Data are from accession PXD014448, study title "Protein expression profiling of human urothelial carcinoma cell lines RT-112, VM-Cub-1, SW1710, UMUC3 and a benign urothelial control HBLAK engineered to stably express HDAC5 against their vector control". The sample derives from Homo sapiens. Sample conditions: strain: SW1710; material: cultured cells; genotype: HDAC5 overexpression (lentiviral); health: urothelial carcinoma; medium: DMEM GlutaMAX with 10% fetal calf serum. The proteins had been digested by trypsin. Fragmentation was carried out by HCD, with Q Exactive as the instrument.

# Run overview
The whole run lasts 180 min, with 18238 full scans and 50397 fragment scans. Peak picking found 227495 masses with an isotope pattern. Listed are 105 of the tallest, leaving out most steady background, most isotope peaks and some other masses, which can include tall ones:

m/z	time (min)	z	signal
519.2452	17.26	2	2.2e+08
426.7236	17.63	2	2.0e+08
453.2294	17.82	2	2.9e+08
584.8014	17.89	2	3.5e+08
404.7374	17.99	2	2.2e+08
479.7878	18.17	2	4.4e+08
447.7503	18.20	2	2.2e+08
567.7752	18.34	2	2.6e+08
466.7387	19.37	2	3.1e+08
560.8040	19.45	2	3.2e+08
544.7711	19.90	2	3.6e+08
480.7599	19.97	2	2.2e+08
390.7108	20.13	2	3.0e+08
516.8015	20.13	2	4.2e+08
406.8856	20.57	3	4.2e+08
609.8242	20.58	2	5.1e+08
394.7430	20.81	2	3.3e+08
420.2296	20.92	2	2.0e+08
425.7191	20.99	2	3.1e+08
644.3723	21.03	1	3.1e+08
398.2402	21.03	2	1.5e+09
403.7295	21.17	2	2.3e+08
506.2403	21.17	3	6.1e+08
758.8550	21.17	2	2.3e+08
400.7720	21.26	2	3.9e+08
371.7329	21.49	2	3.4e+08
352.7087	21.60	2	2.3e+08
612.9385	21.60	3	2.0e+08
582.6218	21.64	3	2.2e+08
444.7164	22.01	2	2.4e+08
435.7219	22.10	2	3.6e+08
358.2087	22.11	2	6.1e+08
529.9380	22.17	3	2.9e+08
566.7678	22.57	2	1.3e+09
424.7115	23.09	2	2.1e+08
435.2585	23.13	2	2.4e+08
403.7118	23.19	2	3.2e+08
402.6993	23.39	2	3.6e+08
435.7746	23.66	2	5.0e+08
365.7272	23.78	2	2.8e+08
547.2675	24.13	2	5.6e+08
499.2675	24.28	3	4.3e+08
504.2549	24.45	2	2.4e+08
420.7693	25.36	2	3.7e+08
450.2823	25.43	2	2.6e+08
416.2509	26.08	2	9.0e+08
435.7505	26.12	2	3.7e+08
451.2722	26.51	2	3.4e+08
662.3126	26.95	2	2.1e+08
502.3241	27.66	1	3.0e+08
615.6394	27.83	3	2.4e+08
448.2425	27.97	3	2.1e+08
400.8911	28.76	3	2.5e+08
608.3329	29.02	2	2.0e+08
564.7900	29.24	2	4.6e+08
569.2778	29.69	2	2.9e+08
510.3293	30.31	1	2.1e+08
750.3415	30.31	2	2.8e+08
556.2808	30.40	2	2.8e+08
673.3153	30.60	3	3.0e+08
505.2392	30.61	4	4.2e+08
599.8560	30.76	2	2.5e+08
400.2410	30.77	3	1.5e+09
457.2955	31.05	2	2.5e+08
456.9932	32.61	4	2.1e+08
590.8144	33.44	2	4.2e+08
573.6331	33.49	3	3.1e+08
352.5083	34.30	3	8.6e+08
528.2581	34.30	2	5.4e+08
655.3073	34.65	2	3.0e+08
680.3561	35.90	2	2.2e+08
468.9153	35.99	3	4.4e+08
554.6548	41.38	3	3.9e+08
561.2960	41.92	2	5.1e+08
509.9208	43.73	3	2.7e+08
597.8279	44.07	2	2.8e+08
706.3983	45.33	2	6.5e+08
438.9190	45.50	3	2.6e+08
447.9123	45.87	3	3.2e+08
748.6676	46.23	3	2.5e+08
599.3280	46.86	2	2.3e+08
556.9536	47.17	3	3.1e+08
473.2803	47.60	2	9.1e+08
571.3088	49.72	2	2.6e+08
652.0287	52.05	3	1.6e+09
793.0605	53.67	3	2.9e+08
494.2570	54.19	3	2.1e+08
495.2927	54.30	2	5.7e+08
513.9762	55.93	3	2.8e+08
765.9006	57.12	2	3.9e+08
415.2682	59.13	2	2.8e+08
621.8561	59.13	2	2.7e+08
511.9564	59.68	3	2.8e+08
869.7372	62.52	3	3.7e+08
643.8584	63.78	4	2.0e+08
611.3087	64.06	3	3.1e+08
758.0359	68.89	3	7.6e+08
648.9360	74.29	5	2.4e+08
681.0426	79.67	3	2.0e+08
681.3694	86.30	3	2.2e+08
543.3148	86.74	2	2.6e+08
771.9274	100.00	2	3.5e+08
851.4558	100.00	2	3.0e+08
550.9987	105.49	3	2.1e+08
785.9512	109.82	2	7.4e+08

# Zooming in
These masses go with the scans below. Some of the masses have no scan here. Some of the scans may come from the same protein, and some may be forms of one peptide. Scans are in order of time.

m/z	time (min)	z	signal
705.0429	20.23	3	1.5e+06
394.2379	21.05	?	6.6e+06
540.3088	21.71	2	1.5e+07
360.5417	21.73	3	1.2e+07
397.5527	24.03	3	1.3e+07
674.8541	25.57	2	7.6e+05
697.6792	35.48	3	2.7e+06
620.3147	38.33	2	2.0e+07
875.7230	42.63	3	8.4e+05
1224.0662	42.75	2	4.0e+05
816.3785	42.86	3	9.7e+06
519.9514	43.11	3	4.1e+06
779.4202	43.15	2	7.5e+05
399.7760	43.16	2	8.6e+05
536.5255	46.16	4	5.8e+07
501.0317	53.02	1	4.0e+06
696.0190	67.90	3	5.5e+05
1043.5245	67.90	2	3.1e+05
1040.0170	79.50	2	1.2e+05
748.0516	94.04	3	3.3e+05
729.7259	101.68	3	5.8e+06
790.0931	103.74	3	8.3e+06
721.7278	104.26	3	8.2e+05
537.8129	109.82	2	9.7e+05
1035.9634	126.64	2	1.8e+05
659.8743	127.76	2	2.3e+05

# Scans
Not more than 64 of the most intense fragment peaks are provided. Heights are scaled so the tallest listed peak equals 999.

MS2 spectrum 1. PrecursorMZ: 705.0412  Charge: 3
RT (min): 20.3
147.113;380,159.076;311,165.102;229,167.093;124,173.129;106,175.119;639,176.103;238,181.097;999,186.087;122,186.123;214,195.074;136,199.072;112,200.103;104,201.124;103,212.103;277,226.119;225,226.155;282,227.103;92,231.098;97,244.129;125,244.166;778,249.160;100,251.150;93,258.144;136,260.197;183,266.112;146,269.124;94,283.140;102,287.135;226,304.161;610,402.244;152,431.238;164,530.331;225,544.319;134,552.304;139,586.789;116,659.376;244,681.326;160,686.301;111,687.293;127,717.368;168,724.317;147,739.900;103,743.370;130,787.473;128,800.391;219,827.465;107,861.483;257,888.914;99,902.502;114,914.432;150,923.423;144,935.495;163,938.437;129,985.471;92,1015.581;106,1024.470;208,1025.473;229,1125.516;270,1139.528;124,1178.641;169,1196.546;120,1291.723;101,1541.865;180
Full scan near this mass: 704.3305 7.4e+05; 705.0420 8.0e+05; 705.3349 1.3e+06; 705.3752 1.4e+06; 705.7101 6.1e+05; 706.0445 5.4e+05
Leading candidate: TGQPMIH[+57.0215]IYLDKETGKPK
ID confidence: tentative, 40%
Next best: TGQPM[+57.0215]IHIYLDKETGKPK, doubtful, 25%
The doubt is over which residue is modified.
Source protein: RNA-binding protein EWS (EWSR1, Q01844), if the peptide is right
Fragment matches (first sequence):
y(1): 147.113
b(2): 159.076
y(2)-H2O: 226.155
y(2): 244.166
b(3)-H2O: 269.124
int. GQP: 283.140
b(3): 287.135
y(5): 530.331
y(6): 659.376
y(7): 787.473
y(8): 902.502
y(9): 1015.581
y(10): 1178.641
y(11): 1291.723

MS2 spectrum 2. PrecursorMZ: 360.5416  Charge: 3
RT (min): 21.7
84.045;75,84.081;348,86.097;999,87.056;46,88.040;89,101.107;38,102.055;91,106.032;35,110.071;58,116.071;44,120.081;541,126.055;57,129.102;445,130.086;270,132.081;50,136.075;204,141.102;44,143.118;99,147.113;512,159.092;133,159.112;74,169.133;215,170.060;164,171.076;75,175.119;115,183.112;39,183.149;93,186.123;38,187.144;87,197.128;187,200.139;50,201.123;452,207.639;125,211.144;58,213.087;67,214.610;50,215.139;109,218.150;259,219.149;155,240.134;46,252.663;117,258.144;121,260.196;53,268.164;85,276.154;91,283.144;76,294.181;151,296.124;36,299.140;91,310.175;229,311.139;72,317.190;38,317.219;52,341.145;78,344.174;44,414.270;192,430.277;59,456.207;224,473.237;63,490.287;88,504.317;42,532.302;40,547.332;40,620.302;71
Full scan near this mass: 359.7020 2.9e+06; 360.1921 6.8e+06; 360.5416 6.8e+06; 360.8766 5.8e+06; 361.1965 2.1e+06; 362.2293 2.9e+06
Leading candidate: DKDPPIPVAK
ID confidence: confident, 99%
Source protein: Protein disulfide-isomerase A4 (PDIA4, P13667)
Fragment matches:
K-NH3 immonium: 84.081
L/I immonium: 86.097
a(1): 88.040
K immonium: 101.107
y(1)-H2O: 129.102
y(1)-NH3: 130.086
y(1): 147.113
y(3)++: 159.112
b(3)-H2O++: 171.076
y(2)-H2O: 200.139
y(2)-NH3: 201.123
y(4)++: 207.639
y(2): 218.150
int. PVA: 268.164
y(3): 317.219
b(3)-H2O: 341.145
y(4): 414.270
b(4): 456.207
int. PPIPV: 504.317

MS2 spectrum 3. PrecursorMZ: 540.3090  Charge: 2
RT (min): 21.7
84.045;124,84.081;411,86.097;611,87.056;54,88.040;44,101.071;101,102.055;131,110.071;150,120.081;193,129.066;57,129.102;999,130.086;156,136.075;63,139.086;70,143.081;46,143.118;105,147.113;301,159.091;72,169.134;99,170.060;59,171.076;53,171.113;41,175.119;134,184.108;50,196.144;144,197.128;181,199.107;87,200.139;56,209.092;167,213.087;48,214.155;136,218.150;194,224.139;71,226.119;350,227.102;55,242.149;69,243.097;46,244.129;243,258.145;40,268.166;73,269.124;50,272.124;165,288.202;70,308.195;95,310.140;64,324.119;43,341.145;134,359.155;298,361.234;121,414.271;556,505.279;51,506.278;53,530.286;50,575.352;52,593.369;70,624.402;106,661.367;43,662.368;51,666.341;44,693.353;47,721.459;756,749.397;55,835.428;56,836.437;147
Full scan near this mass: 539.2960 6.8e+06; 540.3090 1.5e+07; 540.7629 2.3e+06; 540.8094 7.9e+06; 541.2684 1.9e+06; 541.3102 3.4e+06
The same neutral mass as scan 2, in a different charge state and at about the same time. The peaks in common include that scan's y(1), y(2) and y(4).
Leading candidate: DKDPPIPVAK
ID confidence: confident, 99%
Source protein: Protein disulfide-isomerase A4 (PDIA4, P13667)
Fragment matches:
K-NH3 immonium: 84.081
L/I immonium: 86.097
a(1): 88.040
y(1)-H2O: 129.102
y(1)-NH3: 130.086
int. VA-CO: 143.118
y(1): 147.113
int. PV-CO: 169.134
int. VA: 171.113
int. PV: 197.128
y(2)-H2O: 200.139
int. DP: 213.087
y(2): 218.150
b(2)-H2O: 226.119
b(2)-NH3: 227.102
b(2): 244.129
int. PVA: 268.166
int. PPI: 308.195
int. DPP: 310.140
b(3)-H2O: 341.145
b(3): 359.155
y(7)++: 361.234
y(4): 414.271
int. PPIPVA: 575.352
y(6): 624.402
b(6): 666.341
y(7): 721.459

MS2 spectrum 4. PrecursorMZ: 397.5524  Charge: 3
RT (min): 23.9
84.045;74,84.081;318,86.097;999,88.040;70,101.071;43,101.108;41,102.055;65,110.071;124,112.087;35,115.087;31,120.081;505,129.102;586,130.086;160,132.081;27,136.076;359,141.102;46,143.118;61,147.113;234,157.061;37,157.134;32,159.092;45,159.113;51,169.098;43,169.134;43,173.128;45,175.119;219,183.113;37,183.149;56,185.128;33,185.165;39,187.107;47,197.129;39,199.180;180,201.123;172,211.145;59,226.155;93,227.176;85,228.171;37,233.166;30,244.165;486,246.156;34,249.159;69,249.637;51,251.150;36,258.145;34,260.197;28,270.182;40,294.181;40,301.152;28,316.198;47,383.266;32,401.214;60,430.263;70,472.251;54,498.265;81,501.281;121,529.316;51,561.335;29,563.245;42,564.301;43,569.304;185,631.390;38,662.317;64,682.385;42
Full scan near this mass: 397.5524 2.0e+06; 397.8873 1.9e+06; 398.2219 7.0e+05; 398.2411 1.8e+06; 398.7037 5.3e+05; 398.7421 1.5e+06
Leading candidate: VKGDFDVSVPK
ID confidence: fairly confident, 85%
Source protein: Neuroblast differentiation-associated protein AHNAK (AHNAK, Q09666)
Fragment matches:
K-NH3 immonium: 84.081
D immonium: 88.040
K immonium: 101.108
F immonium: 120.081
y(1)-H2O: 129.102
y(1)-NH3: 130.086
y(1): 147.113
b(2)-NH3: 211.145
y(2)-H2O: 226.155
b(2): 228.171
y(2): 244.165
int. KGD: 301.152
y(4): 430.263
b(6): 662.317

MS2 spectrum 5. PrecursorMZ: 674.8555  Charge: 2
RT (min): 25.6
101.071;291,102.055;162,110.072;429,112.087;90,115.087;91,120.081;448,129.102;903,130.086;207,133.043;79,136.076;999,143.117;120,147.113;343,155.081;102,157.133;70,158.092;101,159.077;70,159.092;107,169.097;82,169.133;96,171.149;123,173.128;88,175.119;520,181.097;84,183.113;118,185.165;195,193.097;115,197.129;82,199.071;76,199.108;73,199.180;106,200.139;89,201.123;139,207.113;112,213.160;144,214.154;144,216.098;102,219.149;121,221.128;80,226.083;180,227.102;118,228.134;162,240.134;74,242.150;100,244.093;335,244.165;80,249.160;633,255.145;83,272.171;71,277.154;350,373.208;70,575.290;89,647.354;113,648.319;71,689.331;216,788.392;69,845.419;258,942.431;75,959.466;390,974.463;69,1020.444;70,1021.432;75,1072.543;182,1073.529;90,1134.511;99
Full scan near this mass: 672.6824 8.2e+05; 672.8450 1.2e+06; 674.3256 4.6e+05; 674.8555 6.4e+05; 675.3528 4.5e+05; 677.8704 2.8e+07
Leading candidate: YLINGVNANNTR
ID confidence: confident, 99%
Source protein: Structural maintenance of chromosomes protein 2 (SMC2, O95347)
Fragment matches:
R-NH3 immonium: 112.087
Y immonium: 136.076
y(1)-NH3: 158.092
y(1): 175.119
a(2): 249.160
b(2): 277.154
y(5): 575.290
y(6): 689.331
y(7): 788.392
y(8): 845.419
y(9)-NH3: 942.431
y(9): 959.466
y(10): 1072.543
b(10): 1073.529

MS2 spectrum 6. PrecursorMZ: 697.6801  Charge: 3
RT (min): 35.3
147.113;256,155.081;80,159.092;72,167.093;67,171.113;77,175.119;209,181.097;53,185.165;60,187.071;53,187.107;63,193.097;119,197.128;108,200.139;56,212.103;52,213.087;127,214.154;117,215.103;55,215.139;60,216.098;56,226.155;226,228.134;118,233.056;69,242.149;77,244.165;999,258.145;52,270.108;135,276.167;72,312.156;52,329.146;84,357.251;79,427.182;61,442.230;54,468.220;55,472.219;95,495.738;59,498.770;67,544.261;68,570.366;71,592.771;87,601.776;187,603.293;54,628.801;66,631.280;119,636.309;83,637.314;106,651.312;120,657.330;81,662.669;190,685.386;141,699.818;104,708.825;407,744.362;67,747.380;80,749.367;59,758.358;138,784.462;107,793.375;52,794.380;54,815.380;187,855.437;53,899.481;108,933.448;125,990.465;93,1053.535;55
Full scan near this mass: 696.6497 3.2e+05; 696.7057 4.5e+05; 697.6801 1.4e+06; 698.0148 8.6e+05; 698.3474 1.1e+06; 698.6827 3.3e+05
Leading candidate: [+57.0215]-FSMPGFKGEGPDVDVNLPK
ID confidence: doubtful, 35%
Source protein: Neuroblast differentiation-associated protein AHNAK (AHNAK, Q09666), if the peptide is right
Fragment matches:
y(1): 147.113
y(2)-H2O: 226.155
y(2): 244.165
int. GPD: 270.108
int. PDV: 312.156
int. DVN: 329.146
y(3): 357.251
int. PDVD: 427.182
int. DVNL: 442.230
y(9)++: 498.770
y(5): 570.366
y(6): 685.386
y(7): 784.462
y(8): 899.481

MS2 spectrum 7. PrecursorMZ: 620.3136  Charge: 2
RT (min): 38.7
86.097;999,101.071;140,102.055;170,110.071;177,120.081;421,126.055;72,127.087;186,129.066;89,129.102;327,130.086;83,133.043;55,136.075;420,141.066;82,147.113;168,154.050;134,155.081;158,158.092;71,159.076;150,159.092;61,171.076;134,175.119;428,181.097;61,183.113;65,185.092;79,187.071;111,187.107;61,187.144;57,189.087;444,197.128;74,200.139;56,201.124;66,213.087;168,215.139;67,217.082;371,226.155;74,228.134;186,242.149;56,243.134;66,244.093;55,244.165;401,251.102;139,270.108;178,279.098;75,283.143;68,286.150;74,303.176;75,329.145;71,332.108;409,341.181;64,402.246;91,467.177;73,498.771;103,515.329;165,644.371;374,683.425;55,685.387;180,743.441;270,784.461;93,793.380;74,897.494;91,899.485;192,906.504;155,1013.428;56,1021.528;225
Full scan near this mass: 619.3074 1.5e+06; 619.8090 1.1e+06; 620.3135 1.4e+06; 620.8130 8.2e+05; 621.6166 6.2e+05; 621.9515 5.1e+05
Leading candidate: GEGPDVDVNLPK
ID confidence: confident, 99%
Source protein: Neuroblast differentiation-associated protein AHNAK (AHNAK, Q09666)
Fragment matches:
L/I immonium: 86.097
E immonium: 102.055
y(1)-H2O: 129.102
y(1)-NH3: 130.086
y(1): 147.113
a(2): 159.076
b(2): 187.071
y(2)-H2O: 226.155
b(3): 244.093
y(2): 244.165
int. GPD: 270.108
int. DVN: 329.145
y(9)++: 498.771
y(6): 685.387
y(7): 784.461
y(8): 899.485

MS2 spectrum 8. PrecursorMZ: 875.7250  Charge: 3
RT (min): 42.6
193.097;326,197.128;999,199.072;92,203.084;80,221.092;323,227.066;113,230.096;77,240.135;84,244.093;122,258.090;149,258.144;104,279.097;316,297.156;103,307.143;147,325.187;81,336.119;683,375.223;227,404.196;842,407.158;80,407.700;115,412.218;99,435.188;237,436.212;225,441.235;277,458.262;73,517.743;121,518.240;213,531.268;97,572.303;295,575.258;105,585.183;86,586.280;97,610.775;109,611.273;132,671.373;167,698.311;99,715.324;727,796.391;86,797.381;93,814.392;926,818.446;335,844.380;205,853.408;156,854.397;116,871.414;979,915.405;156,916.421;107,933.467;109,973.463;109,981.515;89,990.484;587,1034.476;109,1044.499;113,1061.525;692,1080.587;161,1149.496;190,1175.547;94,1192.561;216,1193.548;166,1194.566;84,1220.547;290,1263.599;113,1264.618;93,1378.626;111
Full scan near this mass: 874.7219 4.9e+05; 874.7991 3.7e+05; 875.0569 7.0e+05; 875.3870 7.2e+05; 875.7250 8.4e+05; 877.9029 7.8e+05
Leading candidate: unknown

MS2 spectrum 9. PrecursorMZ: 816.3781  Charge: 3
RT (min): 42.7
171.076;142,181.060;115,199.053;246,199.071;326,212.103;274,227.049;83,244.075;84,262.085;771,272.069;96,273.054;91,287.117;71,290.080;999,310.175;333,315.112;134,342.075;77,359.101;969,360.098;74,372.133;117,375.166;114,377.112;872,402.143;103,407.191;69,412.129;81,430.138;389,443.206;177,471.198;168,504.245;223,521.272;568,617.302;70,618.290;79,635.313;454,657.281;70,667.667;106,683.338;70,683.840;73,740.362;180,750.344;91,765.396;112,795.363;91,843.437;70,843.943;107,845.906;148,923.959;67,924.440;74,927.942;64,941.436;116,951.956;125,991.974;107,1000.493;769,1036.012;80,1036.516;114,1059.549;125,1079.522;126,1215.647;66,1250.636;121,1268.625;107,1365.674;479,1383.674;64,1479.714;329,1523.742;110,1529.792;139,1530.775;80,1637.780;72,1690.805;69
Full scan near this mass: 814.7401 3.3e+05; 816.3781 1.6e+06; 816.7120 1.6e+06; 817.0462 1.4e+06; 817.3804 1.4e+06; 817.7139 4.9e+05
Leading candidate: C[+57.0215]ESAPGC[+57.0215]GVWQRPVIDNPNYK
ID confidence: confident, 99%
Source protein: Calnexin (CANX, P27824)
Fragment matches:
int. NP: 212.103
a(2): 262.085
b(2)-H2O: 272.069
b(2): 290.080
y(2): 310.175
int. PGC[+57.0215]: 315.112
b(3)-H2O: 359.101
int. PGC[+57.0215]G: 372.133
int. PNY: 375.166
b(3): 377.112
y(3)-NH3: 407.191
b(4)-H2O: 430.138
int. PGC[+57.0215]GV: 471.198
y(4)-NH3: 504.245
y(4): 521.272
y(5)-NH3: 618.290
y(5): 635.313
int. PGC[+57.0215]GVW: 657.281
y(6): 750.344
y(12)++: 765.396
y(14)++: 843.437
y(14)++ M+1: 843.943
y(17)-NH3++: 991.974
y(17)++: 1000.493
y(18)++: 1036.012
y(18)++ M+1: 1036.516
y(9): 1059.549
y(19)++: 1079.522
y(10): 1215.647
y(12): 1529.792

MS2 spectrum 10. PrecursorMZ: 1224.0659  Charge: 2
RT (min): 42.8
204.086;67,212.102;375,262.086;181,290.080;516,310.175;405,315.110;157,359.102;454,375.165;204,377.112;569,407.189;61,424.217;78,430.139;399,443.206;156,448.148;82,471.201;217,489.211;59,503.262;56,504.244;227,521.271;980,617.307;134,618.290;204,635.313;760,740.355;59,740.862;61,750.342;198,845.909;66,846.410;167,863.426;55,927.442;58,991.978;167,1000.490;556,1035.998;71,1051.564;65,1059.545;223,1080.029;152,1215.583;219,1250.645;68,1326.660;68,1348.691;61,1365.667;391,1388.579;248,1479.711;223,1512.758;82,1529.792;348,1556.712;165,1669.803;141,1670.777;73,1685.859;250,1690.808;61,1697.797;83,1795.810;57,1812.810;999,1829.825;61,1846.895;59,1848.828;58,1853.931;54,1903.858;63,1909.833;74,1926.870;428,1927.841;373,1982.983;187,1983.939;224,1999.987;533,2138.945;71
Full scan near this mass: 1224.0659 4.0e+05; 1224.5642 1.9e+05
Same neutral mass as scan 9, in a different charge state and at about the same time. Shared peaks include that scan's y(2), y(4), y(5), y(6), y(9), y(12), y(17)++ and y(18)++.
Leading candidate: C[+57.0215]ESAPGC[+57.0215]GVWQRPVIDNPNYK
ID confidence: confident, 99%
Source protein: Calnexin (CANX, P27824)
Fragment matches:
int. NP: 212.102
a(2): 262.086
b(2): 290.080
y(2): 310.175
int. PGC[+57.0215]: 315.110
b(3)-H2O: 359.102
int. PNY: 375.165
b(3): 377.112
y(3)-NH3: 407.189
y(3): 424.217
b(4)-H2O: 430.139
b(4): 448.148
int. PGC[+57.0215]GV: 471.201
int. NPNY: 489.211
y(4)-H2O: 503.262
y(4)-NH3: 504.244
y(4): 521.271
y(5)-NH3: 618.290
y(5): 635.313
y(6): 750.342
y(7): 863.426
y(17)-NH3++: 991.978
y(17)++: 1000.490
y(18)++: 1035.998
y(9): 1059.545
y(11)-NH3: 1326.660
b(12): 1388.579
y(12)-NH3: 1512.758
y(12): 1529.792
y(14): 1685.859
b(15): 1697.797
b(16): 1812.810
b(17)-NH3: 1909.833
b(17): 1926.870
y(17): 1999.987

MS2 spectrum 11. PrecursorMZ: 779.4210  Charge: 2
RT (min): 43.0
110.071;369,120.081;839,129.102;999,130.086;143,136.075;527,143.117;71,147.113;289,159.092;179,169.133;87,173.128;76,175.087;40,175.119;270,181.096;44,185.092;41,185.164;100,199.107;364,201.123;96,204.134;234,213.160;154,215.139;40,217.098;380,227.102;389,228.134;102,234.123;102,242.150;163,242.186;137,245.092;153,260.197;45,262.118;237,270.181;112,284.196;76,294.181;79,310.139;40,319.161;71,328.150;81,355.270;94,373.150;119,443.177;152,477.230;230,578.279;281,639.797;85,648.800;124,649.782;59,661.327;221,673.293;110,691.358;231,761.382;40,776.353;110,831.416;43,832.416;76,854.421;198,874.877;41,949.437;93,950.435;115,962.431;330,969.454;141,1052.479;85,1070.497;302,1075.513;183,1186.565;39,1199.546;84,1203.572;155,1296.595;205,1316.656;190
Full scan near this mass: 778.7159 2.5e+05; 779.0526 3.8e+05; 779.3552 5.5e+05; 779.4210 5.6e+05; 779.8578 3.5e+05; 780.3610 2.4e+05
Leading candidate: IKLQIWDTAGQER
ID confidence: fairly confident, 85%
Next best: IKIQLWDTAGQER, doubtful, 5%; IKLQLWDTAGQER, doubtful, 5%
Mass alone cannot separate the I and L versions.
Source protein: Ras-related protein Rab-10 (RAB10, P61026) (or a close relative)
Fragment matches (first sequence):
W immonium: 159.092
y(1): 175.119
b(2): 242.186
b(3): 355.270
y(6): 661.327
y(7): 776.353
y(8): 962.431
y(9): 1075.513
y(10): 1203.572
y(11): 1316.656
Another precursor seems to contribute: FNPETDYLTGTDGK, 2+, precursor 779.35. Ions: y(1) 147.113, y(2) 204.134, b(2) 262.118, y(3) 319.161, y(5) 477.230, y(6) 578.279, y(7) 691.358, y(8) 854.421, y(9) 969.454, y(10) 1070.497, y(11) 1199.546, y(12) 1296.595

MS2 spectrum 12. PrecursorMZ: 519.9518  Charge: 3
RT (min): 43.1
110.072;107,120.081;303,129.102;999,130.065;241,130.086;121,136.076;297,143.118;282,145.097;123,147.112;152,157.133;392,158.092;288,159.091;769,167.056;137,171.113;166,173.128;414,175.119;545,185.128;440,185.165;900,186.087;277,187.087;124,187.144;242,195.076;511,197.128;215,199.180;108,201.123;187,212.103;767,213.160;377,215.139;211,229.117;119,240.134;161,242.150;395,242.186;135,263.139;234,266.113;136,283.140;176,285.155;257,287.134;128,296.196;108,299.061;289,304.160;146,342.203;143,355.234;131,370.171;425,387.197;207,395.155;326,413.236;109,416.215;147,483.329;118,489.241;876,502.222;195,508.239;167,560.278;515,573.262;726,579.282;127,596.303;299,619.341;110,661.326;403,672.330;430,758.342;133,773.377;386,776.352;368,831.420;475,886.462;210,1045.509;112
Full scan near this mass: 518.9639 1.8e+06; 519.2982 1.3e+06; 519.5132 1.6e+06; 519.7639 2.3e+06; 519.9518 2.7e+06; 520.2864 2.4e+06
Same neutral mass as scan 11, in a different charge state and at about the same time. Shared peaks include that scan's b(2), y(1), y(6) and y(7).
Leading candidate: IKLQIWDTAGQER
ID confidence: fairly confident, 85%
Next best: IKIQLWDTAGQER, doubtful, 5%; IKLQLWDTAGQER, doubtful, 5%
Mass alone cannot separate the I and L versions.
Source protein: Ras-related protein Rab-10 (RAB10, P61026) (or a close relative)
Fragment matches (first sequence):
y(1)-NH3: 158.092
W immonium: 159.091
y(1): 175.119
b(2): 242.186
y(2)-NH3: 287.134
y(2): 304.160
int. LQI: 355.234
b(4): 483.329
y(4): 489.241
y(5): 560.278
y(6): 661.326
y(7)-H2O: 758.342
y(7): 776.352

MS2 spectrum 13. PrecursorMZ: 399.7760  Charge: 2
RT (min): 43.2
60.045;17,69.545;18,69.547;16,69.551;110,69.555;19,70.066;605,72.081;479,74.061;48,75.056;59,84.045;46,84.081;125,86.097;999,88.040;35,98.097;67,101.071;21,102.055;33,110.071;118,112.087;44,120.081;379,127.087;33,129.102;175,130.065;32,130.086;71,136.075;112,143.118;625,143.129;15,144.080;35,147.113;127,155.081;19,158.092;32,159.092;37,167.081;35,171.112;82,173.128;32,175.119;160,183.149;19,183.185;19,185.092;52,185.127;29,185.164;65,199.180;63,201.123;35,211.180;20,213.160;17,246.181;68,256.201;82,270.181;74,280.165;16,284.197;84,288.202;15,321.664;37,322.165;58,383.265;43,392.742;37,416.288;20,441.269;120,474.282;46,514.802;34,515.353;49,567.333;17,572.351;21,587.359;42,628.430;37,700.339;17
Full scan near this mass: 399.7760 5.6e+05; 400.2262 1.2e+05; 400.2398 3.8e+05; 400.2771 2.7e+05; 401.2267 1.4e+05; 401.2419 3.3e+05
Leading candidate: [+57.0215]-ILVAVVK
ID confidence: doubtful, 25%
Source protein: 26S proteasome non-ATPase regulatory subunit 12 (PSMD12, O00232), if the peptide is right
Fragment matches:
V immonium: 72.081
K-NH3 immonium: 84.081
L/I immonium: 86.097
y(1)-H2O: 129.102
y(1)-NH3: 130.086
a(1): 143.118
y(1): 147.113
b(1): 171.112
int. LV-CO: 185.164
int. LV: 213.160
y(2): 246.181
a(2): 256.201
int. VAV: 270.181
b(2): 284.197
b(3): 383.265
y(4): 416.288
y(5): 515.353

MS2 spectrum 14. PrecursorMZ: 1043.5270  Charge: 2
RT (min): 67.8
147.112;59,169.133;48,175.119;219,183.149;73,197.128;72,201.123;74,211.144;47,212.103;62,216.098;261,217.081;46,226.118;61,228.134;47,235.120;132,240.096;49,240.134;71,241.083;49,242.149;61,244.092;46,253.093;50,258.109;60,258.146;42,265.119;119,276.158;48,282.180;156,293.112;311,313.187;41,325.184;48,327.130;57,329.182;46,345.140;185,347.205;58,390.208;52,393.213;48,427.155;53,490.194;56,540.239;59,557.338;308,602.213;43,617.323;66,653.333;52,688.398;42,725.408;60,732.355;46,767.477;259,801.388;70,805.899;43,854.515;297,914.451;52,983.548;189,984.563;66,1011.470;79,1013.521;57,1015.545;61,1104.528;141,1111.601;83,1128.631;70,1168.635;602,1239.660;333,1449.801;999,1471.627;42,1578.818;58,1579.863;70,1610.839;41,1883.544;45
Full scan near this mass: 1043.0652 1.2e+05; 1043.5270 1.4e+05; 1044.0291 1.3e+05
Leading candidate: YESQEPLAGQESPLPLATR
ID confidence: confident, 99%
Source protein: 182 kDa tankyrase-1-binding protein (TNKS1BP1, Q9C0C2)
Fragment matches:
y(1): 175.119
int. PL-CO: 183.149
int. PL: 211.144
int. SQ: 216.098
int. ES: 217.081
int. QE-H2O: 240.096
int. LAG: 242.149
int. QE: 258.109
a(2): 265.119
int. PLA: 282.180
b(2): 293.112
int. ESQ-H2O: 327.130
int. ESQ: 345.140
y(3): 347.205
b(4)-H2O: 490.194
y(5): 557.338
y(14)++: 725.408
y(7): 767.477
y(8): 854.515
y(9): 983.548
y(10): 1111.601
y(11): 1168.635
y(12): 1239.660
y(14): 1449.801
y(15): 1578.818

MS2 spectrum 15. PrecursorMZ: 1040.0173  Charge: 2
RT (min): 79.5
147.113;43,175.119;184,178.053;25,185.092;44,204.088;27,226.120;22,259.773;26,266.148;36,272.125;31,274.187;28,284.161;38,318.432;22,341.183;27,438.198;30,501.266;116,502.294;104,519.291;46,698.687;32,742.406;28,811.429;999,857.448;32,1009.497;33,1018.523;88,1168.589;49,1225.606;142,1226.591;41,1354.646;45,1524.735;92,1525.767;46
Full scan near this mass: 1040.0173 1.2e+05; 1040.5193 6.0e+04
Leading candidate: GDVPSVGLEGPDVDLQGPEAK
ID confidence: fairly confident, 90%
Source protein: Neuroblast differentiation-associated protein AHNAK (AHNAK, Q09666)
Fragment matches:
y(1): 147.113
int. VPS-H2O: 266.148
b(3): 272.125
int. VPS: 284.161
int. PSVG: 341.183
b(5)-H2O: 438.198
y(5): 501.266
y(7): 742.406
y(8): 857.448
y(11): 1168.589
y(12): 1225.606
y(13): 1354.646
y(15): 1524.735

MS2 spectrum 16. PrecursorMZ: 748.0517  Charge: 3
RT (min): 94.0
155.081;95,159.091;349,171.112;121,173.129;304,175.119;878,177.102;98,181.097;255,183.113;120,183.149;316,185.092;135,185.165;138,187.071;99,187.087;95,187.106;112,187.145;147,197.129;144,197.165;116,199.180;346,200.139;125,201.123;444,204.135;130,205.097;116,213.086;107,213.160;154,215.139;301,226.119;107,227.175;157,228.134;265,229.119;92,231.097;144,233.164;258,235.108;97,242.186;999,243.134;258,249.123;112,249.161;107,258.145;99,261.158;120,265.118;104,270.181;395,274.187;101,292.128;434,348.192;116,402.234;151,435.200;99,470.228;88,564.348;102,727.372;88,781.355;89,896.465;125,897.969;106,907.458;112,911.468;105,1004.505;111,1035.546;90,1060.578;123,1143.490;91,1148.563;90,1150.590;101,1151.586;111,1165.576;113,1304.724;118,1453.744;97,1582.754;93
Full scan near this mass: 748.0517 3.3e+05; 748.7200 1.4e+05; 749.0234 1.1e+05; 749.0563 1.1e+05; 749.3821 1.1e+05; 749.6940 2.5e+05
Leading candidate: [+57.0215]-VLYQVEGFVDKNNDLLYR
ID confidence: tentative, 60%
Source protein: Unconventional myosin-Ib (MYO1B, O43795), if the peptide is right
Fragment matches:
y(1): 175.119
a(2): 242.186
b(2): 270.181
y(4): 564.348
y(12)++: 727.372
b(15)++: 896.465
y(7): 907.458
y(8): 1035.546
y(9): 1150.590
y(9) M+1: 1151.586
y(12): 1453.744
y(13): 1582.754

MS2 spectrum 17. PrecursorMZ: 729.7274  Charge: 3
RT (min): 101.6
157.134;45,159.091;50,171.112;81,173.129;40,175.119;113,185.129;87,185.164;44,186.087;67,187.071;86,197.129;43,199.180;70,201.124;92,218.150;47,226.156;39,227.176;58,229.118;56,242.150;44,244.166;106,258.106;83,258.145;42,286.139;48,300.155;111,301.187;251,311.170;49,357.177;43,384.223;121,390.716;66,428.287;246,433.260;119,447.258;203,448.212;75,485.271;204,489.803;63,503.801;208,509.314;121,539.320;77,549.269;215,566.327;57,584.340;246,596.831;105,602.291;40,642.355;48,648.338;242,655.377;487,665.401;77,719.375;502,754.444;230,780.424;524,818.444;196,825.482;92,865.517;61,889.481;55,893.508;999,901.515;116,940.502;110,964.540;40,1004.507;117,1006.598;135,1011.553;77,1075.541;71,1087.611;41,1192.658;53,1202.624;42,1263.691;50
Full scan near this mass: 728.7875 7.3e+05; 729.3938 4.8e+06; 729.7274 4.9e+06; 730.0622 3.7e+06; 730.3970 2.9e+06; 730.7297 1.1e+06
Leading candidate: DLAAAAAKLDGTLSVDLASTQR
ID confidence: fairly confident, 90%
Source protein: Outer dynein arm-docking complex subunit 1 (ODAD1, Q96M63)
Fragment matches:
y(1): 175.119
a(2): 201.124
b(2): 229.118
b(3): 300.155
b(9): 825.482
y(8): 889.481
b(10): 940.502
Another precursor seems to contribute: SGLDSVSSWLPLAK, 2+, precursor 730.40. Ions: y(2) 218.150, b(3) 258.145, y(4) 428.287, y(8) 901.515, y(10) 1087.611

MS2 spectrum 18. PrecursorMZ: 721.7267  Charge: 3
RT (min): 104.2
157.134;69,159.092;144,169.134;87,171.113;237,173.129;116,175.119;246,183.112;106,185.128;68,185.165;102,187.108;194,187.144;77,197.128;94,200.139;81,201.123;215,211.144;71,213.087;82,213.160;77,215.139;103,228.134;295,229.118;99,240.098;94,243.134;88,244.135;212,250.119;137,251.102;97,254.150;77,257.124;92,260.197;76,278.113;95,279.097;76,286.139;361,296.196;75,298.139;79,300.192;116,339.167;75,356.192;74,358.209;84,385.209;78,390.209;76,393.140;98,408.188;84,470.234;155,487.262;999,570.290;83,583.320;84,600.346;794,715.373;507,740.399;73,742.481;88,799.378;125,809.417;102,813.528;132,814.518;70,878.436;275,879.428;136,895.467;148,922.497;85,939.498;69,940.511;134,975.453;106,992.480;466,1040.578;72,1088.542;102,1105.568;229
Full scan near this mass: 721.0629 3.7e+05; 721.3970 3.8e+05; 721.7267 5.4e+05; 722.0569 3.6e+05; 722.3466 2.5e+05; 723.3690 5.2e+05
Leading candidate: unidentified

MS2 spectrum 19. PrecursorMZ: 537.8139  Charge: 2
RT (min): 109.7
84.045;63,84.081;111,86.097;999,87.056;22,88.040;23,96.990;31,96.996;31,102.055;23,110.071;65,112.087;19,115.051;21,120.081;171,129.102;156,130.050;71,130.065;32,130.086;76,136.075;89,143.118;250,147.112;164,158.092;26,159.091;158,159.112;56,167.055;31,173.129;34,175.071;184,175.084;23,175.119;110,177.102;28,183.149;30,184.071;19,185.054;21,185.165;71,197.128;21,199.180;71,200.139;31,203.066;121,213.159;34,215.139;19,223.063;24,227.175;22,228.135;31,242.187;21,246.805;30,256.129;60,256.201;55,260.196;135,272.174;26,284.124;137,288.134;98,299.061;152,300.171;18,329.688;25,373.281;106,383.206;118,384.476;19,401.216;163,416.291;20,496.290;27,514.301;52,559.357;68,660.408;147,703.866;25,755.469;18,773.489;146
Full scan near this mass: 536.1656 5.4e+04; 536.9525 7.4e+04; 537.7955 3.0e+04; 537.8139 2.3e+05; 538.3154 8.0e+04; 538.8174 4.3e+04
Leading candidate: DSVLTWLLK
ID confidence: confident, 99%
Source protein: Kinesin-like protein KIF13B (KIF13B, Q9NQT8) (or a close relative)
Fragment matches:
K-NH3 immonium: 84.081
L/I immonium: 86.097
a(1): 88.040
y(1)-H2O: 129.102
y(1)-NH3: 130.086
y(1): 147.112
W immonium: 159.091
a(2): 175.071
b(2)-H2O: 185.054
int. VL-CO: 185.165
int. LT-H2O: 197.128
int. LL-CO: 199.180
b(2): 203.066
int. VL: 213.159
int. LT: 215.139
int. LL: 227.175
y(2)-H2O: 242.187
y(2): 260.196
int. WL-CO: 272.174
b(3)-H2O: 284.124
int. TW: 288.134
int. WL: 300.171
y(3): 373.281
int. LTW-H2O: 383.206
int. LTW: 401.216
int. LTWL: 514.301
y(4): 559.357
y(5): 660.408
y(6)-H2O: 755.469
y(6): 773.489

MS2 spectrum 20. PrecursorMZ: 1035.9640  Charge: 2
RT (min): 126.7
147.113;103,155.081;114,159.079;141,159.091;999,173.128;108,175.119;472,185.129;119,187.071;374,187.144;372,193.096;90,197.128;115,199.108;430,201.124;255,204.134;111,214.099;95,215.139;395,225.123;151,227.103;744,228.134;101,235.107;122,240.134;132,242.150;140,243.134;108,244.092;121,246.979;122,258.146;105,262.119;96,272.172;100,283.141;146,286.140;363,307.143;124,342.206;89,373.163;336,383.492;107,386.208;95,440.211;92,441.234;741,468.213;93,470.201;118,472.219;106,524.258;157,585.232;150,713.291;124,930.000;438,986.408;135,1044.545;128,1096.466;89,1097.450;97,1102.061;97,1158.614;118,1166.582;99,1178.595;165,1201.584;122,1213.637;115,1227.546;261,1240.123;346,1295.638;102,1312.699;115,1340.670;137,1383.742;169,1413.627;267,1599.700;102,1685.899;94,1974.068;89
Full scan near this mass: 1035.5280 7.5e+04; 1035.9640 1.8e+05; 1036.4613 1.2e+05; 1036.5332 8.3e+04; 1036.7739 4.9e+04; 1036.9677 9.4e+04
Leading candidate: DAVWWWLQC[+57.0215]IQDYC[+57.0215]K
ID confidence: confident, 99%
Source protein: Glycogen debranching enzyme (AGL, P35573)
Fragment matches:
y(1): 147.113
a(2): 159.079
W immonium: 159.091
b(2): 187.071
a(3): 258.146
b(3): 286.140
y(2): 307.143
y(3): 470.201
b(4): 472.219
y(4): 585.232
y(5): 713.291
y(7): 986.408
y(9): 1227.546
y(10): 1413.627
y(11): 1599.700

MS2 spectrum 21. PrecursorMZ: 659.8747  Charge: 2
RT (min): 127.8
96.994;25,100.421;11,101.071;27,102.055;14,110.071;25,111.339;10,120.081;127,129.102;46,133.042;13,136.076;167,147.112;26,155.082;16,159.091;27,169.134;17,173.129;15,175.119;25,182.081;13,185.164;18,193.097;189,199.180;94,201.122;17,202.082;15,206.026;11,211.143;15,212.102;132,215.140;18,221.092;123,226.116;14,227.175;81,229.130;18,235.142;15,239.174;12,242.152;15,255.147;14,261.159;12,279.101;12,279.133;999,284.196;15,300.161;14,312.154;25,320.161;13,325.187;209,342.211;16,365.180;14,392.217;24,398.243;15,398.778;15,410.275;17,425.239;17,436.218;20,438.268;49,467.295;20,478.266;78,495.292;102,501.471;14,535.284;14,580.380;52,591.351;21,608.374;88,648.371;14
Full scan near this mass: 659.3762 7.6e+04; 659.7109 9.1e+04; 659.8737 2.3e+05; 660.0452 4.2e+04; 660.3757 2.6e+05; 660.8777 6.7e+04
Leading candidate: unidentified

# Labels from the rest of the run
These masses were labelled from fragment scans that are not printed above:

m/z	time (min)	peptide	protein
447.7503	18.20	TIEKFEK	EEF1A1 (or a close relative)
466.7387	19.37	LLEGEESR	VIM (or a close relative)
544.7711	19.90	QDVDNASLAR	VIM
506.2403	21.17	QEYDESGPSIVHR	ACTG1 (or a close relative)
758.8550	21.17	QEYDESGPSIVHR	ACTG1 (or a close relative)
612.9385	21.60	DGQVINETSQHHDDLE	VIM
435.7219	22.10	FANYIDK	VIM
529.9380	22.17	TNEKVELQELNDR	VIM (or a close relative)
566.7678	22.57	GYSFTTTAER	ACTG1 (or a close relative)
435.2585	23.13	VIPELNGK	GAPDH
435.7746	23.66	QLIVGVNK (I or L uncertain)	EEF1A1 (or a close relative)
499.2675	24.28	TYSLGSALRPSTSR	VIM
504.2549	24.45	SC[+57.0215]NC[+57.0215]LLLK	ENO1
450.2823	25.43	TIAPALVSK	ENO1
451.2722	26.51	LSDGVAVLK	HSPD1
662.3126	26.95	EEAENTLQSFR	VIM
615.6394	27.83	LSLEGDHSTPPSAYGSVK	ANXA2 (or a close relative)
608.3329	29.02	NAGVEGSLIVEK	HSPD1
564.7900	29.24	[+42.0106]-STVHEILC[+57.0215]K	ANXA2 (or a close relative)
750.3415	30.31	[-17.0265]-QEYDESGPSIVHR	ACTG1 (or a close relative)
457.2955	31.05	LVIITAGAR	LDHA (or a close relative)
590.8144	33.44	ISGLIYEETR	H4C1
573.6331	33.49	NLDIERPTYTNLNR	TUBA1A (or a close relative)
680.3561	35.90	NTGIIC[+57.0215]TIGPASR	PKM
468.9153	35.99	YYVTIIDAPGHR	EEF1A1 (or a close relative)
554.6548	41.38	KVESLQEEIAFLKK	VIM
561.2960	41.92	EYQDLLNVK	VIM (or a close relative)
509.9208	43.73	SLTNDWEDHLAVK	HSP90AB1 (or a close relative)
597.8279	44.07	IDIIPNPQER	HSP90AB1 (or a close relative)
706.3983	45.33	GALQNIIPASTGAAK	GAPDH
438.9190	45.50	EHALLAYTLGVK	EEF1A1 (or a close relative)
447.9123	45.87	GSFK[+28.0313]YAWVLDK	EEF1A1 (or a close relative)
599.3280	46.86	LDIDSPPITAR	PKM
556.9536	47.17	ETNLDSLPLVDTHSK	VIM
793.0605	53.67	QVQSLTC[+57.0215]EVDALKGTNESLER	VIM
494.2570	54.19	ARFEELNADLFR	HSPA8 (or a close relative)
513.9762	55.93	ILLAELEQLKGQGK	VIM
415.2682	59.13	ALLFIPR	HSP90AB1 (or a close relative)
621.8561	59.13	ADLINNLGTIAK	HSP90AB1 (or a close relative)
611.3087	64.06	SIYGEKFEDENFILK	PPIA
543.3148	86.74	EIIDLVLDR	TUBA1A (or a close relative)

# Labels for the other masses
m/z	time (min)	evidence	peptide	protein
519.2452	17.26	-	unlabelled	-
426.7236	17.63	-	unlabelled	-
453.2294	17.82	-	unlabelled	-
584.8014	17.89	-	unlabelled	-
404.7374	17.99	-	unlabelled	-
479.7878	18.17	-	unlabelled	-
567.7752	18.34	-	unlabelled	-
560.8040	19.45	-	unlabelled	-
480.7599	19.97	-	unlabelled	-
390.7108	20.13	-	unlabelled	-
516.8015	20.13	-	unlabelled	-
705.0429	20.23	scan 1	TGQPMIH[+57.0215]IYLDKETGKPK (only a guess)	EWSR1, if the peptide is right
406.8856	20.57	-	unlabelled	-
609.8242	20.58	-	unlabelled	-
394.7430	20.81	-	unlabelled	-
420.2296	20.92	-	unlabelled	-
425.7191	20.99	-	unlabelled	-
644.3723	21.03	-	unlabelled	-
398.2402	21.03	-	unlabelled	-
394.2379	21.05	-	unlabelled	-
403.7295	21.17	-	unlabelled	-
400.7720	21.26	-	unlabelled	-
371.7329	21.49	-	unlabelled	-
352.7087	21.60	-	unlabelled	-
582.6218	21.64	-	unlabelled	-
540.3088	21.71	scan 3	DKDPPIPVAK	PDIA4
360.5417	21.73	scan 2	DKDPPIPVAK	PDIA4
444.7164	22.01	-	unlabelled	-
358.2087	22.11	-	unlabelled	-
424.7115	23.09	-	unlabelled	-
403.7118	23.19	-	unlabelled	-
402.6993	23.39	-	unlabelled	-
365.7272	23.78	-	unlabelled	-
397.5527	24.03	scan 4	VKGDFDVSVPK	AHNAK
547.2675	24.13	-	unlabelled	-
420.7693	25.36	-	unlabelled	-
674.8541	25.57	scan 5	YLINGVNANNTR	SMC2
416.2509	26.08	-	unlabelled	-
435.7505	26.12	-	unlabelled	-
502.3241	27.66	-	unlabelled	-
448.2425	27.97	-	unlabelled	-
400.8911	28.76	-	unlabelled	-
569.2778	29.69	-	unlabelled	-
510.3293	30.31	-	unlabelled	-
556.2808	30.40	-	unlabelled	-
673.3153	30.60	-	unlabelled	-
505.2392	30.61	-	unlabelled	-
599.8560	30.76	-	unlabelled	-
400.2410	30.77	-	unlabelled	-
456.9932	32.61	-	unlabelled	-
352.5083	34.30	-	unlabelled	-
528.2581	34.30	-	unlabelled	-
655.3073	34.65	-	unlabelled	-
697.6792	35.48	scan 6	[+57.0215]-FSMPGFKGEGPDVDVNLPK (only a guess)	AHNAK, if the peptide is right
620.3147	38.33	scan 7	GEGPDVDVNLPK	AHNAK
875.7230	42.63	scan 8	unlabelled	-
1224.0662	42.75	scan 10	C[+57.0215]ESAPGC[+57.0215]GVWQRPVIDNPNYK	CANX
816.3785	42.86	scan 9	C[+57.0215]ESAPGC[+57.0215]GVWQRPVIDNPNYK	CANX
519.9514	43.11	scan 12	IKLQIWDTAGQER	RAB10 (or a close relative)
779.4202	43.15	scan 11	IKLQIWDTAGQER	RAB10 (or a close relative)
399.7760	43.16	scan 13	[+57.0215]-ILVAVVK (only a guess)	PSMD12, if the peptide is right
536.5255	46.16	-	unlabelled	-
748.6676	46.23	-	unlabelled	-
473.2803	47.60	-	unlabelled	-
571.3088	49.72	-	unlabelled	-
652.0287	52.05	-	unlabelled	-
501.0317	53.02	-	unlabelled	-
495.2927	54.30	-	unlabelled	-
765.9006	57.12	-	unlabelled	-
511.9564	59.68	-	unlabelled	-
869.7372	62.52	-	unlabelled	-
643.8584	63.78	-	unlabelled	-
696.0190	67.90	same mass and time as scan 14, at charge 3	YESQEPLAGQESPLPLATR	TNKS1BP1
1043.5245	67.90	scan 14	YESQEPLAGQESPLPLATR	TNKS1BP1
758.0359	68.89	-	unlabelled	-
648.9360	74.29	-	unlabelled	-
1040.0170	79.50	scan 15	GDVPSVGLEGPDVDLQGPEAK	AHNAK
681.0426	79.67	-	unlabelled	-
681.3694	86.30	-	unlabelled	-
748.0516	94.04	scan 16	[+57.0215]-VLYQVEGFVDKNNDLLYR (uncertain)	MYO1B, if the peptide is right
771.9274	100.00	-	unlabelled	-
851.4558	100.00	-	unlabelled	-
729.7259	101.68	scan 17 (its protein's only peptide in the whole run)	DLAAAAAKLDGTLSVDLASTQR	ODAD1 (rests on one peptide)
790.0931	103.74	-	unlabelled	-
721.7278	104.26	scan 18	unlabelled	-
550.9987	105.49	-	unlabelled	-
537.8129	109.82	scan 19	DSVLTWLLK	KIF13B (or a close relative)
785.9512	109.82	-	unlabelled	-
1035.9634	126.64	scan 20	DAVWWWLQC[+57.0215]IQDYC[+57.0215]K	AGL
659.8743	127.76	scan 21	unlabelled	-

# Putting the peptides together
- Scans 4, 7 and 15: 3 peptides of Neuroblast differentiation-associated protein AHNAK (AHNAK, Q09666). These scans cover residues 2781-2792, 4863-4873 and 5210-5230 of its 5890 residues. Scan 6 may belong here too.